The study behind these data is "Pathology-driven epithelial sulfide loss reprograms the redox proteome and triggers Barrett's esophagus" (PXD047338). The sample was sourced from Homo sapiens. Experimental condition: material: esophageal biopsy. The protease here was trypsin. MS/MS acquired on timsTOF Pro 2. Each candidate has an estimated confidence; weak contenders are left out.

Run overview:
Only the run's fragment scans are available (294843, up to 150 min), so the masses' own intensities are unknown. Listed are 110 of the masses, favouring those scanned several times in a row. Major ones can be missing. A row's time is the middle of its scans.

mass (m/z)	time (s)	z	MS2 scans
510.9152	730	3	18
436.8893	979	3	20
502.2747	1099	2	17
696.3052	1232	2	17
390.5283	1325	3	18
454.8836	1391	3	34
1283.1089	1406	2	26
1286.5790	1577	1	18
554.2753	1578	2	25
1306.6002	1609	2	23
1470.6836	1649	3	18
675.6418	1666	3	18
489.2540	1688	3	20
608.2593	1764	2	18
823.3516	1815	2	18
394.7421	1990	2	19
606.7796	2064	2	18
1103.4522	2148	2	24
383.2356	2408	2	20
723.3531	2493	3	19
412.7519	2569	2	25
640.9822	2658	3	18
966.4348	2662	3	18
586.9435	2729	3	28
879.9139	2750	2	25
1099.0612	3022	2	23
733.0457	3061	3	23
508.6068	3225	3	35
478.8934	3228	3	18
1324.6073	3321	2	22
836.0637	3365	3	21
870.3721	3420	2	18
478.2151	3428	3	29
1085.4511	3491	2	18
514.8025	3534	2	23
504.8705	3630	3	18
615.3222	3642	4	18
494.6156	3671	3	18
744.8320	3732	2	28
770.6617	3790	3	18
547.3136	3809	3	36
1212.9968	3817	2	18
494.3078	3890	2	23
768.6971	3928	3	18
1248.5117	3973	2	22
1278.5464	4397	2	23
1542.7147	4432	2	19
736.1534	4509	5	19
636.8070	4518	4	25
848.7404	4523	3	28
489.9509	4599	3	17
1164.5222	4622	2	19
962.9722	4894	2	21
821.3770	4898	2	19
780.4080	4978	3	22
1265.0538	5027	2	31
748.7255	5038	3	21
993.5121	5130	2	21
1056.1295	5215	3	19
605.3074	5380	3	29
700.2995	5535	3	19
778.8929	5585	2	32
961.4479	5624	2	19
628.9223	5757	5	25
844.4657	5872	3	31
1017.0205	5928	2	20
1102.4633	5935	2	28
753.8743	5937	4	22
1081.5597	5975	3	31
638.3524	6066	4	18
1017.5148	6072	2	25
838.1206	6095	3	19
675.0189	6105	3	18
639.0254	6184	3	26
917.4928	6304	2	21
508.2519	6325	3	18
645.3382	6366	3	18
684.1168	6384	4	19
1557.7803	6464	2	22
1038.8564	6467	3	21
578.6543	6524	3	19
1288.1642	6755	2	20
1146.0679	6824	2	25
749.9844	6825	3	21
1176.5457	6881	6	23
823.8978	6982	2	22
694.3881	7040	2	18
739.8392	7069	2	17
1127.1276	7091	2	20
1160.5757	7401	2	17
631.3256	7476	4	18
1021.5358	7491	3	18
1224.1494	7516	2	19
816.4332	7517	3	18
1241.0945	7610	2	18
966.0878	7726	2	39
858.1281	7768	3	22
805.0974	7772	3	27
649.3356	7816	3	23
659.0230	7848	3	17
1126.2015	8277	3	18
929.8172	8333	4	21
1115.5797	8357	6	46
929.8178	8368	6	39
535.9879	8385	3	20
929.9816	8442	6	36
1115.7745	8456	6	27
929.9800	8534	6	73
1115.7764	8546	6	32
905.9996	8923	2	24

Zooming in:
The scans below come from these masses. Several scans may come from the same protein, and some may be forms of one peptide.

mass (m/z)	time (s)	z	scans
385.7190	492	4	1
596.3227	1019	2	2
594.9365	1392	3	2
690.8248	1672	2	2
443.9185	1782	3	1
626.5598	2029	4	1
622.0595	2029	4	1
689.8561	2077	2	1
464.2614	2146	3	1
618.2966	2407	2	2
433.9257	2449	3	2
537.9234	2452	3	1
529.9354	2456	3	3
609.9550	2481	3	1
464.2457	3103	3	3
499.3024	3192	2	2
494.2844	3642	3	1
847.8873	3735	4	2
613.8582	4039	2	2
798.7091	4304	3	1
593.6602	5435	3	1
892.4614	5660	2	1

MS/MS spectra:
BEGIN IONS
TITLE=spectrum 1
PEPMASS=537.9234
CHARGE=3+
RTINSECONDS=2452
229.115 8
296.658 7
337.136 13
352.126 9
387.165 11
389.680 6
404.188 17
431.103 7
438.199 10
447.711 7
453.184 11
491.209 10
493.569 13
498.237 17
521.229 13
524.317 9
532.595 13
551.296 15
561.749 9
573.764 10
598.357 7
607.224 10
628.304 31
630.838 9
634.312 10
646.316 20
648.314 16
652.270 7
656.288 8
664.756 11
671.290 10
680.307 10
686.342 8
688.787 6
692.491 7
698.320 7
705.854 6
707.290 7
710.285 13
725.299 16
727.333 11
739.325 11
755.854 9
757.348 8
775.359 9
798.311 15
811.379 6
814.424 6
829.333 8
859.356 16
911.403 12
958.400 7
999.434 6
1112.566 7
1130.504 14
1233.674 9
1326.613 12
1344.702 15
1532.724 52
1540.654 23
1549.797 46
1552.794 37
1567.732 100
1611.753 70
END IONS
Ions assigned: y3 = 404.188, y5 = 646.316, y10++ = 634.312, y12++ = 755.854, b6 = 725.299, y3-NH3 = 387.165, y5-H2O = 628.304, y6-NH3 = 757.348, y9-NH3++ = 561.749, b6-H2O = 707.290, precursor = 1611.753
Peptide candidates: {"TNEKVELQELNDR with an aluminium ion in place of three protons (+23.958 Da); the site is not settled": "about even"}
Source protein: Vimentin (VIM, P08670) (or a close relative), if the peptide is right

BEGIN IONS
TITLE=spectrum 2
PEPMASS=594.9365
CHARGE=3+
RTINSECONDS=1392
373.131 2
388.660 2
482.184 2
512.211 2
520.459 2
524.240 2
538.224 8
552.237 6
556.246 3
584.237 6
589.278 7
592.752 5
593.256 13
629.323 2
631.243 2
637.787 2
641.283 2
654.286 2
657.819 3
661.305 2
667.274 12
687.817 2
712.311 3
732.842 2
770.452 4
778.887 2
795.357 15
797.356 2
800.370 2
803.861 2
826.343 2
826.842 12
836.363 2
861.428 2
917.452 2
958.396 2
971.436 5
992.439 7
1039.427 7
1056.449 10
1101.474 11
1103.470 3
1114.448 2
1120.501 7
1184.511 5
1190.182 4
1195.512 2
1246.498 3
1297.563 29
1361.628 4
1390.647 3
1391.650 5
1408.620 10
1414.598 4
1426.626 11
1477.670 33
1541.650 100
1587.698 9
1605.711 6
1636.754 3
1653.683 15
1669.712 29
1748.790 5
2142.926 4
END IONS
Ions assigned: y4 = 538.224, y5 = 667.274, y6 = 795.357, y8 = 1056.449, y9 = 1184.511, y9++ = 592.752, y10 = 1297.563, y11 = 1426.626, y12 = 1541.650, y13 = 1669.712, b11++ = 687.817, y8-CH4SO = 992.439, y8-NH3 = 1039.427, y9-CH4SO = 1120.501, y9-NH3++ = 584.237, y11-H2O = 1408.620, y13-CH4SO = 1605.711, y13-H2O++ = 826.343, y13-NH3++ = 826.842
Peptide candidates: {"LQDEIQNM[Oxidation]KEEM[Dioxidation]AR": "highly likely"}
Source protein: Vimentin (VIM, P08670)

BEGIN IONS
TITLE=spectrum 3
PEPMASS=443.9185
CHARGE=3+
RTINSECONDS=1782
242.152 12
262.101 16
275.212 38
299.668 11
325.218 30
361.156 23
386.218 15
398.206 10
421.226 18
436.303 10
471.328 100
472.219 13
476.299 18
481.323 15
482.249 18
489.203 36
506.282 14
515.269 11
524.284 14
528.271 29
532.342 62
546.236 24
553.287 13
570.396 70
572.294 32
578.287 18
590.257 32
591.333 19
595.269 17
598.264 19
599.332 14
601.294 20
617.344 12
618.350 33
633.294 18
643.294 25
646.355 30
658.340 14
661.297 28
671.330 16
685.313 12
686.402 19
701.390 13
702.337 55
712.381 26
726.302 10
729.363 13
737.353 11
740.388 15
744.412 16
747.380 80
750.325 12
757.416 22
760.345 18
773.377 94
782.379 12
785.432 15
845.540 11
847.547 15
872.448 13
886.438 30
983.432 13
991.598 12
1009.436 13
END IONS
Ions assigned: y2 = 275.212, y4 = 471.328, y5 = 570.396, b3 = 361.156, b4 = 489.203, b5 = 590.257, b6 = 661.297, y9-H2O++ = 476.299, b6-H2O = 643.294
Peptide candidates: {"NM[Oxidation]VQTAVVPVKK": "almost certain"}
Source protein: Nuclear inhibitor of protein phosphatase 1 (PPP1R8, Q12972)

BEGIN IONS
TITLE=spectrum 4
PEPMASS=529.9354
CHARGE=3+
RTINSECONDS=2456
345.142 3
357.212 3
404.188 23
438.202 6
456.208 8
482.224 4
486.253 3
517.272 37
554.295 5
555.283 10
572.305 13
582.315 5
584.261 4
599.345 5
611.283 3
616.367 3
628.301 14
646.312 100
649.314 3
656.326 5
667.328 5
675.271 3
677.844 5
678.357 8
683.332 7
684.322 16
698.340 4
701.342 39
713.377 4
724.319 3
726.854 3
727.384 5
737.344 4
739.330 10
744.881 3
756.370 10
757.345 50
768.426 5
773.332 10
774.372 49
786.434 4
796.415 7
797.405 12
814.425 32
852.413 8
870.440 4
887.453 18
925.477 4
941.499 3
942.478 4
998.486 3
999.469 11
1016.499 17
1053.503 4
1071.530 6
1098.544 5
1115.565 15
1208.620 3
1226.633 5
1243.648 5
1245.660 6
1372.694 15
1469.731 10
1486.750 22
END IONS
Ions assigned: y3 = 404.188, y4 = 517.272, y5 = 646.312, y6 = 774.372, y7 = 887.453, y8 = 1016.499, y9 = 1115.565, y10 = 1243.648, y11 = 1372.694, y12 = 1486.750, b3 = 345.142, b5 = 572.305, b6 = 701.342, b7 = 814.425, b8 = 942.478, b9 = 1071.530, y5-H2O = 628.301, y6-H2O = 756.370, y6-NH3 = 757.345, y7-NH3 = 870.440, y8-H2O = 998.486, y8-NH3 = 999.469, y9-NH3 = 1098.544, y10-NH3 = 1226.633, y11-H2O++ = 677.844, y12-NH3 = 1469.731, b4-NH3 = 456.208, b5-H2O = 554.295, b5-NH3 = 555.283, b6-H2O = 683.332, b6-NH3 = 684.322, b7-H2O = 796.415, b7-NH3 = 797.405, b8-NH3 = 925.477, b9-H2O = 1053.503, b12-H2O++ = 698.340, a7 = 786.434, int EKV = 357.212, int EKVE = 486.253
Peptide candidates: {"TNEKVELQELNDR": "almost certain"}
Source protein: Vimentin (VIM, P08670) (or a close relative)

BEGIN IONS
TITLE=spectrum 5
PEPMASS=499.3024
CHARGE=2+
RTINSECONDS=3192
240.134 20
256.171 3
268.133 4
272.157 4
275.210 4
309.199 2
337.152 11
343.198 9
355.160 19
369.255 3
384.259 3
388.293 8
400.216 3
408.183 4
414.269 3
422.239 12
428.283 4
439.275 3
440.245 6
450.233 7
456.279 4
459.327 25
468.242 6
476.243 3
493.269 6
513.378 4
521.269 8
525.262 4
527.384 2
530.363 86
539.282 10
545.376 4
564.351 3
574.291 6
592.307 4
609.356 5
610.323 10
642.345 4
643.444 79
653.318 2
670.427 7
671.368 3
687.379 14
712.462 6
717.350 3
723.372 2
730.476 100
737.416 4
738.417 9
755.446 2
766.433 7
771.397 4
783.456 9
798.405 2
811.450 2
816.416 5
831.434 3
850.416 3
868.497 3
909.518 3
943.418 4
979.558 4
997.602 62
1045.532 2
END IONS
Ions assigned: y2 = 275.210, y3 = 388.293, y4 = 459.327, y5 = 530.363, y6 = 643.444, y7 = 730.476, b3 = 268.133, b4 = 355.160, b5 = 468.242, b6 = 539.282, b7 = 610.323, y7-H2O = 712.462, b4-H2O = 337.152, b5-H2O = 450.233, b6-H2O = 521.269, b7-H2O = 592.307, a3 = 240.134, precursor = 997.602, int SLA = 272.157, int SLAA = 343.198, int AALK = 384.259
Peptide candidates: {"N[Ammonia-loss]GLSLAALKK": "more likely than not"}
Source protein: Histone H1.5 (H1-5, P16401), if the peptide is right

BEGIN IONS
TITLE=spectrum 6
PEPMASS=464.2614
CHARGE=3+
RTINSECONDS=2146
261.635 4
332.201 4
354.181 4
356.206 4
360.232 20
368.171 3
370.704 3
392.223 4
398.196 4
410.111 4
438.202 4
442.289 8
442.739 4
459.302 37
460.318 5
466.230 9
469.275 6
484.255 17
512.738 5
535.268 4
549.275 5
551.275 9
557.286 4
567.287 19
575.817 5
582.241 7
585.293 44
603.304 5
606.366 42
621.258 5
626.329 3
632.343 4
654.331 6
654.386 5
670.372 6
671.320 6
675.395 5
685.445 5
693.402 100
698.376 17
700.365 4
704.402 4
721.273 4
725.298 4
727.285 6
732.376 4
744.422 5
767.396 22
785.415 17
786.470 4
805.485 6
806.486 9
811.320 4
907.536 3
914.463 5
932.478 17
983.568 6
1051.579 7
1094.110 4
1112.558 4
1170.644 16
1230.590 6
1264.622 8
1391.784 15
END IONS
Ions assigned: y3 = 360.232, y4 = 459.302, y5 = 606.366, y6 = 693.402, y7 = 806.486, y8 = 907.536, y10 = 1051.579, b6 = 484.255, b7 = 585.293, b8 = 698.376, b9 = 785.415, b10 = 932.478, y6-H2O = 675.395, b7-H2O = 567.287, b9-H2O = 767.396, b10-H2O = 914.463
Peptide candidates: {"KGGPGSTLSFVGKR": "almost certain"}
Source protein: Telomerase RNA component interacting RNase (TRIR, Q9BQ61)

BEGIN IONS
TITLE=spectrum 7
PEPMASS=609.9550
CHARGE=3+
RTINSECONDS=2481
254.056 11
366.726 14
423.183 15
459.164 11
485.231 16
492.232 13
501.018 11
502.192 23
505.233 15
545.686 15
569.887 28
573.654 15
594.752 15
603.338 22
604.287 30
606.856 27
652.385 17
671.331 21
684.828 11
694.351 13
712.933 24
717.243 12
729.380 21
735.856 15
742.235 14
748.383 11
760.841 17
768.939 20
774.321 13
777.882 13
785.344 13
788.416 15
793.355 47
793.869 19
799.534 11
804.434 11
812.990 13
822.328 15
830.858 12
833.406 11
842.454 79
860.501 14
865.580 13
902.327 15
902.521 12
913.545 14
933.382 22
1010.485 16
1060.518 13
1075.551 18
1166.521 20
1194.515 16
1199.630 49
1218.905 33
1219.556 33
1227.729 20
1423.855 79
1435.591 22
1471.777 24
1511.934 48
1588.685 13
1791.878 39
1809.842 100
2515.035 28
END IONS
Ions assigned: y8 = 1075.551, y10++ = 671.331, y11++ = 735.856, y12++ = 793.355, y6-H2O = 842.454, b7-H2O = 822.328, precursor-NH3+++ = 604.287
Peptide candidates: {"ELDEEHSQELKEWR": "highly likely"}
Source protein: STE20-like serine/threonine-protein kinase (SLK, Q9H2G2)

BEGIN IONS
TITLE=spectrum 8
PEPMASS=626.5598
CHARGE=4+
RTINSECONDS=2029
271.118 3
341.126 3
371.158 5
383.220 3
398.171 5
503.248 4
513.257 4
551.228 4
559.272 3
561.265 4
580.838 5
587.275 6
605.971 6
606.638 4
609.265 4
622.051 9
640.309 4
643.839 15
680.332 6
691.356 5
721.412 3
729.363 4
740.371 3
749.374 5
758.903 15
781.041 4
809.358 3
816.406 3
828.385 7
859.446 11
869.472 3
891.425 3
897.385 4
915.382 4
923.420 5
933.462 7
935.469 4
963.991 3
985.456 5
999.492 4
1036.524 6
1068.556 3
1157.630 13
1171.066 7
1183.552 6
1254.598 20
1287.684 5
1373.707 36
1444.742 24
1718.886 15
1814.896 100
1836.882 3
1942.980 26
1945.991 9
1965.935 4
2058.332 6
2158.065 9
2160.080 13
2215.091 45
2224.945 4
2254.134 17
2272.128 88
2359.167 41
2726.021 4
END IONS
Ions assigned: y6 = 691.356, y8 = 859.446, y11 = 1157.630, y12++ = 643.839, y13 = 1373.707, y14 = 1444.742, y18 = 1814.896, y19 = 1942.980, y22 = 2158.065, y24 = 2272.128, y25 = 2359.167, b15++ = 609.265, b25 = 2215.091, y15-H2O++ = 749.374, y24-H2O = 2254.134, y25-H2O++ = 1171.066, precursor-H2O++++ = 622.051
Peptide candidates: {"GSSGGSGAKPSDAASEAARPATSTLNR": "highly likely"}
Source protein: Eukaryotic translation initiation factor 4 gamma 1 (EIF4G1, Q04637)

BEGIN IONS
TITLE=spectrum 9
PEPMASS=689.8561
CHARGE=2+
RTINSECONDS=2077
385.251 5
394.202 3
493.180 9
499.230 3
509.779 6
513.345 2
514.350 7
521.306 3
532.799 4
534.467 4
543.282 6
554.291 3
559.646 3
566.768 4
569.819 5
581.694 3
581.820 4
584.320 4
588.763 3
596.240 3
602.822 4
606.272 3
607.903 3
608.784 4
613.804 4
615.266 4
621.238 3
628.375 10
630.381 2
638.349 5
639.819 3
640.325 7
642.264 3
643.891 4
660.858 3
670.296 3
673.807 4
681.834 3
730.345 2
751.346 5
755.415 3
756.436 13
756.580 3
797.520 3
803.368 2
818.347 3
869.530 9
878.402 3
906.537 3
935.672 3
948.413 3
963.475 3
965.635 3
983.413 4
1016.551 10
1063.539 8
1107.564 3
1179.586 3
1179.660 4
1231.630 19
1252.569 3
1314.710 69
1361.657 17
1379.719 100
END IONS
Ions assigned: y3 = 385.251, y4 = 513.345, y5 = 628.375, y6 = 756.436, y7 = 869.530, y8 = 1016.551, y10 = 1231.630, b6 = 751.346, b4-NH3 = 493.180
Peptide candidates: {"FSQM[Oxidation]LQDKPLR": "almost certain"}
Source protein: Coiled-coil domain-containing protein 86 (CCDC86, Q9H6F5)

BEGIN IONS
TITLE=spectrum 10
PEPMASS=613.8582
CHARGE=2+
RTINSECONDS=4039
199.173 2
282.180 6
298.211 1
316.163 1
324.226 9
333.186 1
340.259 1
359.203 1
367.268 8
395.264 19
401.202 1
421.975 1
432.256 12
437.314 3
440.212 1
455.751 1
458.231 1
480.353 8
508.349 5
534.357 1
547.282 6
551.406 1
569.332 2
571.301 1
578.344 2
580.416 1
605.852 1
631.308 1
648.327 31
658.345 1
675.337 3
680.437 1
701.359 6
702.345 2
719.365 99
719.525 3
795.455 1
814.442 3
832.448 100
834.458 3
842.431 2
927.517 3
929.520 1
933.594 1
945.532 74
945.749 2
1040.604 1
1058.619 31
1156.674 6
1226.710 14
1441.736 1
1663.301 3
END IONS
Ions assigned: y3 = 333.186, y4 = 432.256, y5 = 547.282, y6 = 648.327, y7 = 719.365, y8 = 832.448, y9 = 945.532, y10 = 1058.619, y11++ = 578.344, b3 = 282.180, b4 = 395.264, b5 = 508.349, b7 = 680.437, b8 = 795.455, y3-NH3 = 316.163, y6-NH3 = 631.308, y7-H2O = 701.359, y7-NH3 = 702.345, y8-H2O = 814.442, y9-H2O = 927.517, y10-H2O = 1040.604, y11-H2O++ = 569.332, a4 = 367.268, a5 = 480.353, precursor = 1226.710, int LIA = 298.211, int PIL = 324.226, int ILI = 340.259, int IATD = 401.202, int PILI = 437.314
Peptide candidates: {"APILIATDVASR": "almost certain"}
Source protein: Probable ATP-dependent RNA helicase DDX17 (DDX17, Q92841) (or a close relative)

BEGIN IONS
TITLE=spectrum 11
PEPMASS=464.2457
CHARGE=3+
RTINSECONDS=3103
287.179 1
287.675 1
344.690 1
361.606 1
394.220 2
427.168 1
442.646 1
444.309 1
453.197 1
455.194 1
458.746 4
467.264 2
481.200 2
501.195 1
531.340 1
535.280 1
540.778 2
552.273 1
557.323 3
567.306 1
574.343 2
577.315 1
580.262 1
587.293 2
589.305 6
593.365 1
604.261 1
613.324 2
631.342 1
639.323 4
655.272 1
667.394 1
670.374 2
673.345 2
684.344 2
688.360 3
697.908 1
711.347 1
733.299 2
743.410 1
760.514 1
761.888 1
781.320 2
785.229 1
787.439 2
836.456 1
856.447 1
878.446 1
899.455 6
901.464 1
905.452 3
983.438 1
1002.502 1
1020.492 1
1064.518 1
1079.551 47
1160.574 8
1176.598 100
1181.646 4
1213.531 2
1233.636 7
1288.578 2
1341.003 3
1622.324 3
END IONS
Ions assigned: y3 = 444.309, y4++ = 287.179, y5 = 688.360, y5++ = 344.690, y6 = 787.439, y6++ = 394.220, y7++ = 458.746, y8 = 1079.551, y9 = 1176.598, y10++ = 639.323, y5-H2O = 670.374, y7-NH3 = 899.455, int PYEVD = 604.261, int PYEVDE = 733.299
Peptide candidates: {"LTPYEVDELRR": "almost certain"}
Source protein: Probable ATP-dependent RNA helicase DDX17 (DDX17, Q92841)

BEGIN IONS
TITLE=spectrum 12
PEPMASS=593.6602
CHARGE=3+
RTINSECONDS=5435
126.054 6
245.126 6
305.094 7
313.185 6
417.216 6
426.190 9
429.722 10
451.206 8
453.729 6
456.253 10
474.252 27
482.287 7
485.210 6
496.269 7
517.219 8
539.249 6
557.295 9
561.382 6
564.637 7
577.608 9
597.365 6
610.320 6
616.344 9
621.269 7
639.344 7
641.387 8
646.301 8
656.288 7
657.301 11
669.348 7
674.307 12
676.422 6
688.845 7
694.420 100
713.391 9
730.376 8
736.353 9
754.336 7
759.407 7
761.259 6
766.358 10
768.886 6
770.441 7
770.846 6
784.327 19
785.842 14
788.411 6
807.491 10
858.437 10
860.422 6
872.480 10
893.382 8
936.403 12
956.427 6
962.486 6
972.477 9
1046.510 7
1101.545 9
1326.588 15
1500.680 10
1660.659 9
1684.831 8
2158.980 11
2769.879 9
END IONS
Ions assigned: y6 = 597.365, y7 = 694.420, y8 = 807.491, b6 = 674.307, b8 = 858.437, b9 = 972.477, b15++ = 788.411, b6-CH4SO = 610.320, b6-NH3 = 657.301
Peptide candidates: {"M[Oxidation]ALDNLLANLPPAKPGK": "highly likely"}
Source protein: GTPase-activating protein and VPS9 domain-containing protein 1 (GAPVD1, Q14C86)

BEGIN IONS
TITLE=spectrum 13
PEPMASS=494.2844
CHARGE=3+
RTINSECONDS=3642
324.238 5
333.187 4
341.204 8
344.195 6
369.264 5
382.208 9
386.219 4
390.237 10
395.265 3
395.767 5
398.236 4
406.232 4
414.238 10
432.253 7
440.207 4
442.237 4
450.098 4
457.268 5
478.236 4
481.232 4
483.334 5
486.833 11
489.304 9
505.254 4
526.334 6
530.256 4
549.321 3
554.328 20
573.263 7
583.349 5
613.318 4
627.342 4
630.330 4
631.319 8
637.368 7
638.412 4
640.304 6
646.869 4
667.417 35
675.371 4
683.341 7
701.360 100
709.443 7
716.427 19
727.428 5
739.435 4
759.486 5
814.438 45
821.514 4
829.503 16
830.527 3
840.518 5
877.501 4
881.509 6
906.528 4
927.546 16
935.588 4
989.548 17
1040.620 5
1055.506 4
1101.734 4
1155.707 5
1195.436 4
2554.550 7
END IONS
Ions assigned: y3 = 333.187, y4 = 432.253, y6 = 630.330, y7 = 701.360, y8 = 814.438, y10 = 1040.620, b4 = 344.195, b6 = 554.328, b7 = 667.417, y4-H2O = 414.238, y5-NH3 = 530.256, y7-H2O = 683.341, a6 = 526.334, int APIL = 395.265
Peptide candidates: {"SGKAPILIAT[Dehydrated]DVASR": "more likely than not", "SGKAPILIATD[Dehydrated]VASR": "less likely"}
The site of the modification is ambiguous.
Source protein: Probable ATP-dependent RNA helicase DDX17 (DDX17, Q92841)

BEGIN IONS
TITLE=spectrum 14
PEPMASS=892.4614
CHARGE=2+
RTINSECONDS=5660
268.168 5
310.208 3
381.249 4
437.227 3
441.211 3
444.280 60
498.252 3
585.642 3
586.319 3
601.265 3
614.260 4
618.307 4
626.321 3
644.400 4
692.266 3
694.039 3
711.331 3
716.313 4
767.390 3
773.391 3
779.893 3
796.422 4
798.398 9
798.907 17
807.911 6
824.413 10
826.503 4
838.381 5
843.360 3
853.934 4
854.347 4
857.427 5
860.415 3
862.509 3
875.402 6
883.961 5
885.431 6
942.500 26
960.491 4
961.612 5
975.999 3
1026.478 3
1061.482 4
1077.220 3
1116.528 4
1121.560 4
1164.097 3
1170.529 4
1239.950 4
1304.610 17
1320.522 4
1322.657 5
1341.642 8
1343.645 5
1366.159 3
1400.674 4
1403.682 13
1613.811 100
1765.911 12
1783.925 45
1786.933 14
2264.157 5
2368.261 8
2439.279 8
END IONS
Ions assigned: y4 = 444.280, y6 = 644.400, y12 = 1304.610, y13 = 1403.682, y15 = 1613.811, b3 = 268.168, b4 = 381.249, b8 = 767.390, b9 = 824.413, b10 = 1026.478, y8-H2O = 942.500, y15-H2O++ = 798.398, y15-NH3++ = 798.907, a9 = 796.422, precursor-NH3++ = 883.961, precursor = 1783.925
Peptide candidates: {"GLPLVDDGGW[Oxidation]NTVPISK": "highly likely"}
Source protein: Eukaryotic translation initiation factor 4 gamma 1 (EIF4G1, Q04637)

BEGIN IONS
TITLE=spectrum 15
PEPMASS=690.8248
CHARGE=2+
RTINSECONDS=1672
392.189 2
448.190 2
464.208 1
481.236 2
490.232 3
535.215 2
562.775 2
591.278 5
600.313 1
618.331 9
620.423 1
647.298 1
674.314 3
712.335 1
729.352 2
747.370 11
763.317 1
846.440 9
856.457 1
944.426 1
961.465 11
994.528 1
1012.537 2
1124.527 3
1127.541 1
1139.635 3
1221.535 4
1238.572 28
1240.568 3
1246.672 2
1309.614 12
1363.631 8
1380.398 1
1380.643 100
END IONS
Ions assigned: y4 = 490.232, y5 = 618.331, y6 = 747.370, y7 = 846.440, y8 = 961.465, y8++ = 481.236, y9 = 1124.527, y10++ = 591.278, y11 = 1238.572, y12 = 1309.614, b6 = 535.215, b8 = 763.317, y5-H2O = 600.313, y6-H2O = 729.352, y11-NH3 = 1221.535, precursor = 1380.643
Peptide candidates: {"AAGGYDVEKNNSR": "almost certain"}
Source protein: Histone H1.5 (H1-5, P16401)

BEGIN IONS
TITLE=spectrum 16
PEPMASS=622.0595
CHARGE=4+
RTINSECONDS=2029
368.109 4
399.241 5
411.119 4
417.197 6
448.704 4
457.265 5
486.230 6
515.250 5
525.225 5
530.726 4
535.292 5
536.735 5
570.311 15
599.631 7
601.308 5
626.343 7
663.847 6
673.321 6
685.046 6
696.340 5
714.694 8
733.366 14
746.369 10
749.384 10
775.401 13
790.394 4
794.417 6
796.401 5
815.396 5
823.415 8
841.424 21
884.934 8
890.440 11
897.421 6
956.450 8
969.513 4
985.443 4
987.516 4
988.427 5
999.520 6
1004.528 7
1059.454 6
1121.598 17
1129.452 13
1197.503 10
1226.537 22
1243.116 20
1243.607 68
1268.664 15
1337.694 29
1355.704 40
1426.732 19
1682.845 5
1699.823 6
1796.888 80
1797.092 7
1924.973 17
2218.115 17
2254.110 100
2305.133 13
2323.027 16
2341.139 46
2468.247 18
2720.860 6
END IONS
Ions assigned: y11++ = 570.311, y12 = 1268.664, y13 = 1355.704, y14 = 1426.732, y15++ = 749.384, y17 = 1699.823, y18 = 1796.888, y18+++ = 599.631, y19 = 1924.973, y24 = 2254.110, y25 = 2341.139, b12 = 988.427, b13 = 1059.454, y11-H2O = 1121.598, y13-H2O = 1337.694, y18-NH3++ = 890.440
Peptide candidates: {"GSSGGSGAKPSDAASEAARPAT[Dehydrated]STLNR": "less likely", "GSSGGSGAKPSDAASEAARPATST[Dehydrated]LNR": "less likely", "GSSGGSGAKPSDAASEAARPATS[Dehydrated]TLNR": "less likely"}
The site of the modification is ambiguous.
Source protein: Eukaryotic translation initiation factor 4 gamma 1 (EIF4G1, Q04637), if the peptide is right

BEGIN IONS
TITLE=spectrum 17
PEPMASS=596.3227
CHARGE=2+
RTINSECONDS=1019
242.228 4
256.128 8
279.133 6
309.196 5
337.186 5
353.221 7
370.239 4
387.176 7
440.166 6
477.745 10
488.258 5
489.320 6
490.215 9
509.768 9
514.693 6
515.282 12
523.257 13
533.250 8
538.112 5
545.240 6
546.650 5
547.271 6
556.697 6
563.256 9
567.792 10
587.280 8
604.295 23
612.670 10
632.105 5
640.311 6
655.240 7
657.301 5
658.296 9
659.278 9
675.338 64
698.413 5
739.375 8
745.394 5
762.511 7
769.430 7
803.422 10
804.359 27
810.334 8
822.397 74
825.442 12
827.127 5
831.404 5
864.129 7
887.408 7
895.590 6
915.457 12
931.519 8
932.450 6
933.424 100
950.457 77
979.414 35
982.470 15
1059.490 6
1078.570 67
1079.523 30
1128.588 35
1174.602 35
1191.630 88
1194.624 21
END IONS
Ions assigned: y4 = 533.250, y5 = 604.295, y6 = 675.338, y7 = 822.397, y8 = 950.457, y9 = 1078.570, b3 = 370.239, y6-NH3 = 658.296, y8-H2O = 932.450, y8-NH3 = 933.424, b3-NH3 = 353.221, b7-H2O = 769.430, precursor = 1191.630
Peptide candidates: {"IKQFAAQEEK": "almost certain"}
Source protein: STE20-like serine/threonine-protein kinase (SLK, Q9H2G2)

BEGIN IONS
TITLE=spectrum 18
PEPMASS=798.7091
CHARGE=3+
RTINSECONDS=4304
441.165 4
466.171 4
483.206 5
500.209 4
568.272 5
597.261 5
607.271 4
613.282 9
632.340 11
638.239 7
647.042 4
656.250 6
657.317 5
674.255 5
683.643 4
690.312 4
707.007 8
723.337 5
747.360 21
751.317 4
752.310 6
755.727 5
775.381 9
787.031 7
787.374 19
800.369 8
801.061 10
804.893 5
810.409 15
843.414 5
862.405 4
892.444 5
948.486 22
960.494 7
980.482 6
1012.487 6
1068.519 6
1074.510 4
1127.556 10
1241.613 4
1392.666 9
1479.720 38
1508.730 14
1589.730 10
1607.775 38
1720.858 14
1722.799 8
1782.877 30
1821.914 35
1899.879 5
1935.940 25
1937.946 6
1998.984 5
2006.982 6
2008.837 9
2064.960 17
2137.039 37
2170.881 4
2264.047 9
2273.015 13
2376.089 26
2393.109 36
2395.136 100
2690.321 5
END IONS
Ions assigned: y6 = 632.340, y7 = 747.360, y12 = 1392.666, y13 = 1479.720, y14 = 1607.775, y15 = 1720.858, y16 = 1821.914, y17 = 1935.940, y18 = 2064.960, y19++ = 1068.519, b6 = 674.255, b4-H2O = 441.165, b6-H2O = 656.250
Peptide candidates: {"EEAENTLQSFRQDVDN[Deamidated]ASLAR": "more likely than not", "EEAENTLQSFRQDVDNASLAR[Deamidated]": "less likely"}
The site of the modification is ambiguous.
Source protein: Vimentin (VIM, P08670)

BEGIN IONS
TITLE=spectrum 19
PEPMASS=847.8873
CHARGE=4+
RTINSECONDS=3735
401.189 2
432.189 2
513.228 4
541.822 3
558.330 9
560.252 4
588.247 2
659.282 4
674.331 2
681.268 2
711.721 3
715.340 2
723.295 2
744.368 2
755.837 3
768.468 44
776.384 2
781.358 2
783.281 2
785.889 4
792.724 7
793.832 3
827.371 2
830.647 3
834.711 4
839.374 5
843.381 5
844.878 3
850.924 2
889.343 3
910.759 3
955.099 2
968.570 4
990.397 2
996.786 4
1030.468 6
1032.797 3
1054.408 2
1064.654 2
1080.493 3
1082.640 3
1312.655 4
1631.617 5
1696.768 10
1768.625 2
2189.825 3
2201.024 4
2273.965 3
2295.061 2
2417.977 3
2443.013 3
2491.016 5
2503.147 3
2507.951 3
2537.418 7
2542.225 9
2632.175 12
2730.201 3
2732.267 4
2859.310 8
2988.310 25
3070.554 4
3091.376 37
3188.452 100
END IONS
Ions assigned: y5 = 558.330, y7 = 768.468, y9 = 968.570, y10 = 1082.640, y10++ = 541.822, y22+++ = 834.711, y24+++ = 910.759, y25 = 2859.310, y26 = 2988.310, y26+++ = 996.786, y27+++ = 1030.468, y28 = 3188.452, b6 = 659.282, b22 = 2507.951, precursor-H2O++++ = 843.381
Peptide candidates: {"AEVTEEVEDGKEEDEEEETENSLPIPASKR": "highly likely"}
Source protein: STE20-like serine/threonine-protein kinase (SLK, Q9H2G2)

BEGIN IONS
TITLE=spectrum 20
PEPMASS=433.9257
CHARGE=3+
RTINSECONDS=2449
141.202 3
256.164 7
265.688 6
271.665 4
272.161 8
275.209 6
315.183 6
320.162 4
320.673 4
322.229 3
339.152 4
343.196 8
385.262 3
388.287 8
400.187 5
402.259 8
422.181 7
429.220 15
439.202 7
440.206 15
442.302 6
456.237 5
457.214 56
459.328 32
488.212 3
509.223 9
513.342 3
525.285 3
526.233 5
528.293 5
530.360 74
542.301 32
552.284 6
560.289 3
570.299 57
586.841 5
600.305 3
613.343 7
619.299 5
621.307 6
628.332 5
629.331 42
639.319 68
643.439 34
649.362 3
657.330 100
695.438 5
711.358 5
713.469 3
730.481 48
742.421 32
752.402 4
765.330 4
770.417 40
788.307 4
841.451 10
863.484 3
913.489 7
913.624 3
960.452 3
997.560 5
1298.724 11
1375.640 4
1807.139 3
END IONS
Ions assigned: y2 = 275.209, y3 = 388.287, y4 = 459.328, y5 = 530.360, y5++ = 265.688, y6 = 643.439, y6++ = 322.229, y7 = 730.481, b3 = 400.187, b4 = 457.214, b5 = 570.299, b6 = 657.330, b7 = 770.417, b8 = 841.451, y4-NH3 = 442.302, y5-NH3 = 513.342, y7-NH3 = 713.469, b4-H2O = 439.202, b5-H2O = 552.284, b6-H2O = 639.319, b6-H2O++ = 320.162, b7-H2O = 752.402, a4 = 429.220, a5 = 542.301, a6 = 629.331, a7 = 742.421, int LAA = 256.164, int SLA = 272.161, int SLAA = 343.196
Peptide candidates: {"ERNGLSLAALKK": "almost certain"}
Source protein: Histone H1.5 (H1-5, P16401)

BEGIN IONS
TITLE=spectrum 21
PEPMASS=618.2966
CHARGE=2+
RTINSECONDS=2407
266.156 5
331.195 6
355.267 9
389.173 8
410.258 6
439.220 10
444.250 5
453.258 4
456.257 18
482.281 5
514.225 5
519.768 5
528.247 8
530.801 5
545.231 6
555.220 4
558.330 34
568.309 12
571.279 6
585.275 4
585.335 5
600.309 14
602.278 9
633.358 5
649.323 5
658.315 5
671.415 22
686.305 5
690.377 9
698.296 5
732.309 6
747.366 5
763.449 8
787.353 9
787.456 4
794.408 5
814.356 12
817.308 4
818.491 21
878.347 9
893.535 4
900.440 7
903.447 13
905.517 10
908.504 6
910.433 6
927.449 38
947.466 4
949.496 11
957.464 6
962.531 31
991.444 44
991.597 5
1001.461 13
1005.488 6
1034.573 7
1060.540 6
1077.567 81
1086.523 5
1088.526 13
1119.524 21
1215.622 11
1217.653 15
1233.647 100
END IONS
Ions assigned: y4 = 456.257, y5 = 571.279, y6 = 686.305, y7 = 787.353, y8 = 900.440, y10 = 1088.526
Peptide candidates: {"FSTLTDDPSPR": "highly likely"}
Source protein: GTPase-activating protein and VPS9 domain-containing protein 1 (GAPVD1, Q14C86)
Probable second peptide in the scan: GVDGSFLARPSK (2+, m/z 617.33): y3 = 331.195, y5 = 558.330, y6 = 671.415, b8 = 747.366, y8 = 905.517, y9 = 962.531, y10 = 1077.567

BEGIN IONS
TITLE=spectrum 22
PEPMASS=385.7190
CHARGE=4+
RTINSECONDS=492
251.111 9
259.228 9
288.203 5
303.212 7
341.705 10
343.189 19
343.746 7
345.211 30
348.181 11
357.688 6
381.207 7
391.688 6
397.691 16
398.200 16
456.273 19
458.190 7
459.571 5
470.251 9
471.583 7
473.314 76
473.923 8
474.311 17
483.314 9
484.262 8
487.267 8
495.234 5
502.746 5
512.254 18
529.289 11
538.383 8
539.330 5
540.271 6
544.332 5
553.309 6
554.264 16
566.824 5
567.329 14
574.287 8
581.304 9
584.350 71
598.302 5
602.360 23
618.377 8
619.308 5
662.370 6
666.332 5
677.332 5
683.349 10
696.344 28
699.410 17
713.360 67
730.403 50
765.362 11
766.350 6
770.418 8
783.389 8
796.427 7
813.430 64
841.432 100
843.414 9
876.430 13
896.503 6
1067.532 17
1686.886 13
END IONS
Ions assigned: y2 = 303.212, y4 = 473.314, y5 = 602.360, y6 = 699.410, b4 = 529.289, b6 = 713.360, b7 = 841.432, b9 = 1067.532, b11++ = 619.308, y5-H2O = 584.350, y8-H2O = 896.503, b4-NH3 = 512.254, b6-NH3 = 696.344, b6-H2O++ = 348.181, b10-NH3++ = 554.264, a7 = 813.430, precursor-H2O++++ = 381.207, precursor++ = 770.418, int PEGLR = 553.309
Peptide candidates: {"SRERPSQPEGLRK": "highly likely"}
Source protein: Eukaryotic translation initiation factor 4 gamma 1 (EIF4G1, Q04637)

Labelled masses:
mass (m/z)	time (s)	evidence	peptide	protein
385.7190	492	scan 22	SRERPSQPEGLRK	EIF4G1
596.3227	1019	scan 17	IKQFAAQEEK	SLK
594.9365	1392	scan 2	LQDEIQNM[Oxidation]KEEM[Dioxidation]AR	VIM
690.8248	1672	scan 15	AAGGYDVEKNNSR	H1-5
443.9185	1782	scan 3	NM[Oxidation]VQTAVVPVKK	PPP1R8
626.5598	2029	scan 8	GSSGGSGAKPSDAASEAARPATSTLNR	EIF4G1
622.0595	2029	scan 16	GSSGGSGAKPSDAASEAARPAT[Dehydrated]STLNR (only a guess)	EIF4G1, if the peptide is right
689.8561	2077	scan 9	FSQM[Oxidation]LQDKPLR	CCDC86
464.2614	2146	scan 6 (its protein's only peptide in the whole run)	KGGPGSTLSFVGKR	TRIR (rests on one peptide)
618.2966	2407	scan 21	FSTLTDDPSPR	GAPVD1
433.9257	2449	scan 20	ERNGLSLAALKK	H1-5
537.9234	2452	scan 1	TNEKVELQELNDR and an aluminium ion in place of three protons (+23.958 Da), position not fixed by the fragments (only a guess)	VIM (or a close relative), if the peptide is right
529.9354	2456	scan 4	TNEKVELQELNDR	VIM (or a close relative)
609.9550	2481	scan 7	ELDEEHSQELKEWR	SLK
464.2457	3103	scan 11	LTPYEVDELRR	DDX17
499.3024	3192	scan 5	N[Ammonia-loss]GLSLAALKK (uncertain)	H1-5, if the peptide is right
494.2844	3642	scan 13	SGKAPILIAT[Dehydrated]DVASR (site uncertain)	DDX17
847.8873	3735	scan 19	AEVTEEVEDGKEEDEEEETENSLPIPASKR	SLK
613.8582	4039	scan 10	APILIATDVASR	DDX17 (or a close relative)
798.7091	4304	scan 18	EEAENTLQSFRQDVDN[Deamidated]ASLAR (site uncertain)	VIM
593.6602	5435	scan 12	M[Oxidation]ALDNLLANLPPAKPGK	GAPVD1
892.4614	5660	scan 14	GLPLVDDGGW[Oxidation]NTVPISK	EIF4G1

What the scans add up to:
- Scans 2, 4 and 18: 3 peptides of Vimentin (VIM, P08670). These scans cover residues 101-113, 197-217 and 365-378 of its 466 residues. 1 of the peptides could also come from a close relative. Scan 1 may belong here too.
- Scans 7, 17 and 19: 3 peptides of STE20-like serine/threonine-protein kinase (SLK, Q9H2G2). These scans cover residues 309-338, 1105-1114 and 1166-1179 of its 1235 residues.
- Scans 8, 14 and 22: 3 peptides of Eukaryotic translation initiation factor 4 gamma 1 (EIF4G1, Q04637). These scans cover residues 1043-1059, 1096-1122 and 1194-1206 of its 1599 residues. Scan 16 may belong here too.
- Scans 10, 11 and 13: 3 peptides of Probable ATP-dependent RNA helicase DDX17 (DDX17, Q92841). These scans cover residues 144-154 and 466-480 of its 729 residues. 1 of the peptides could also come from a close relative.
- Scans 12 and 21: 2 peptides of GTPase-activating protein and VPS9 domain-containing protein 1 (GAPVD1, Q14C86). These scans cover residues 435-451 and 1011-1021 of its 1478 residues.
- Scans 15 and 20: 2 peptides of Histone H1.5 (H1-5, P16401). These scans cover residues 56-67 and 70-82 of its 226 residues. Scan 5 may belong here too.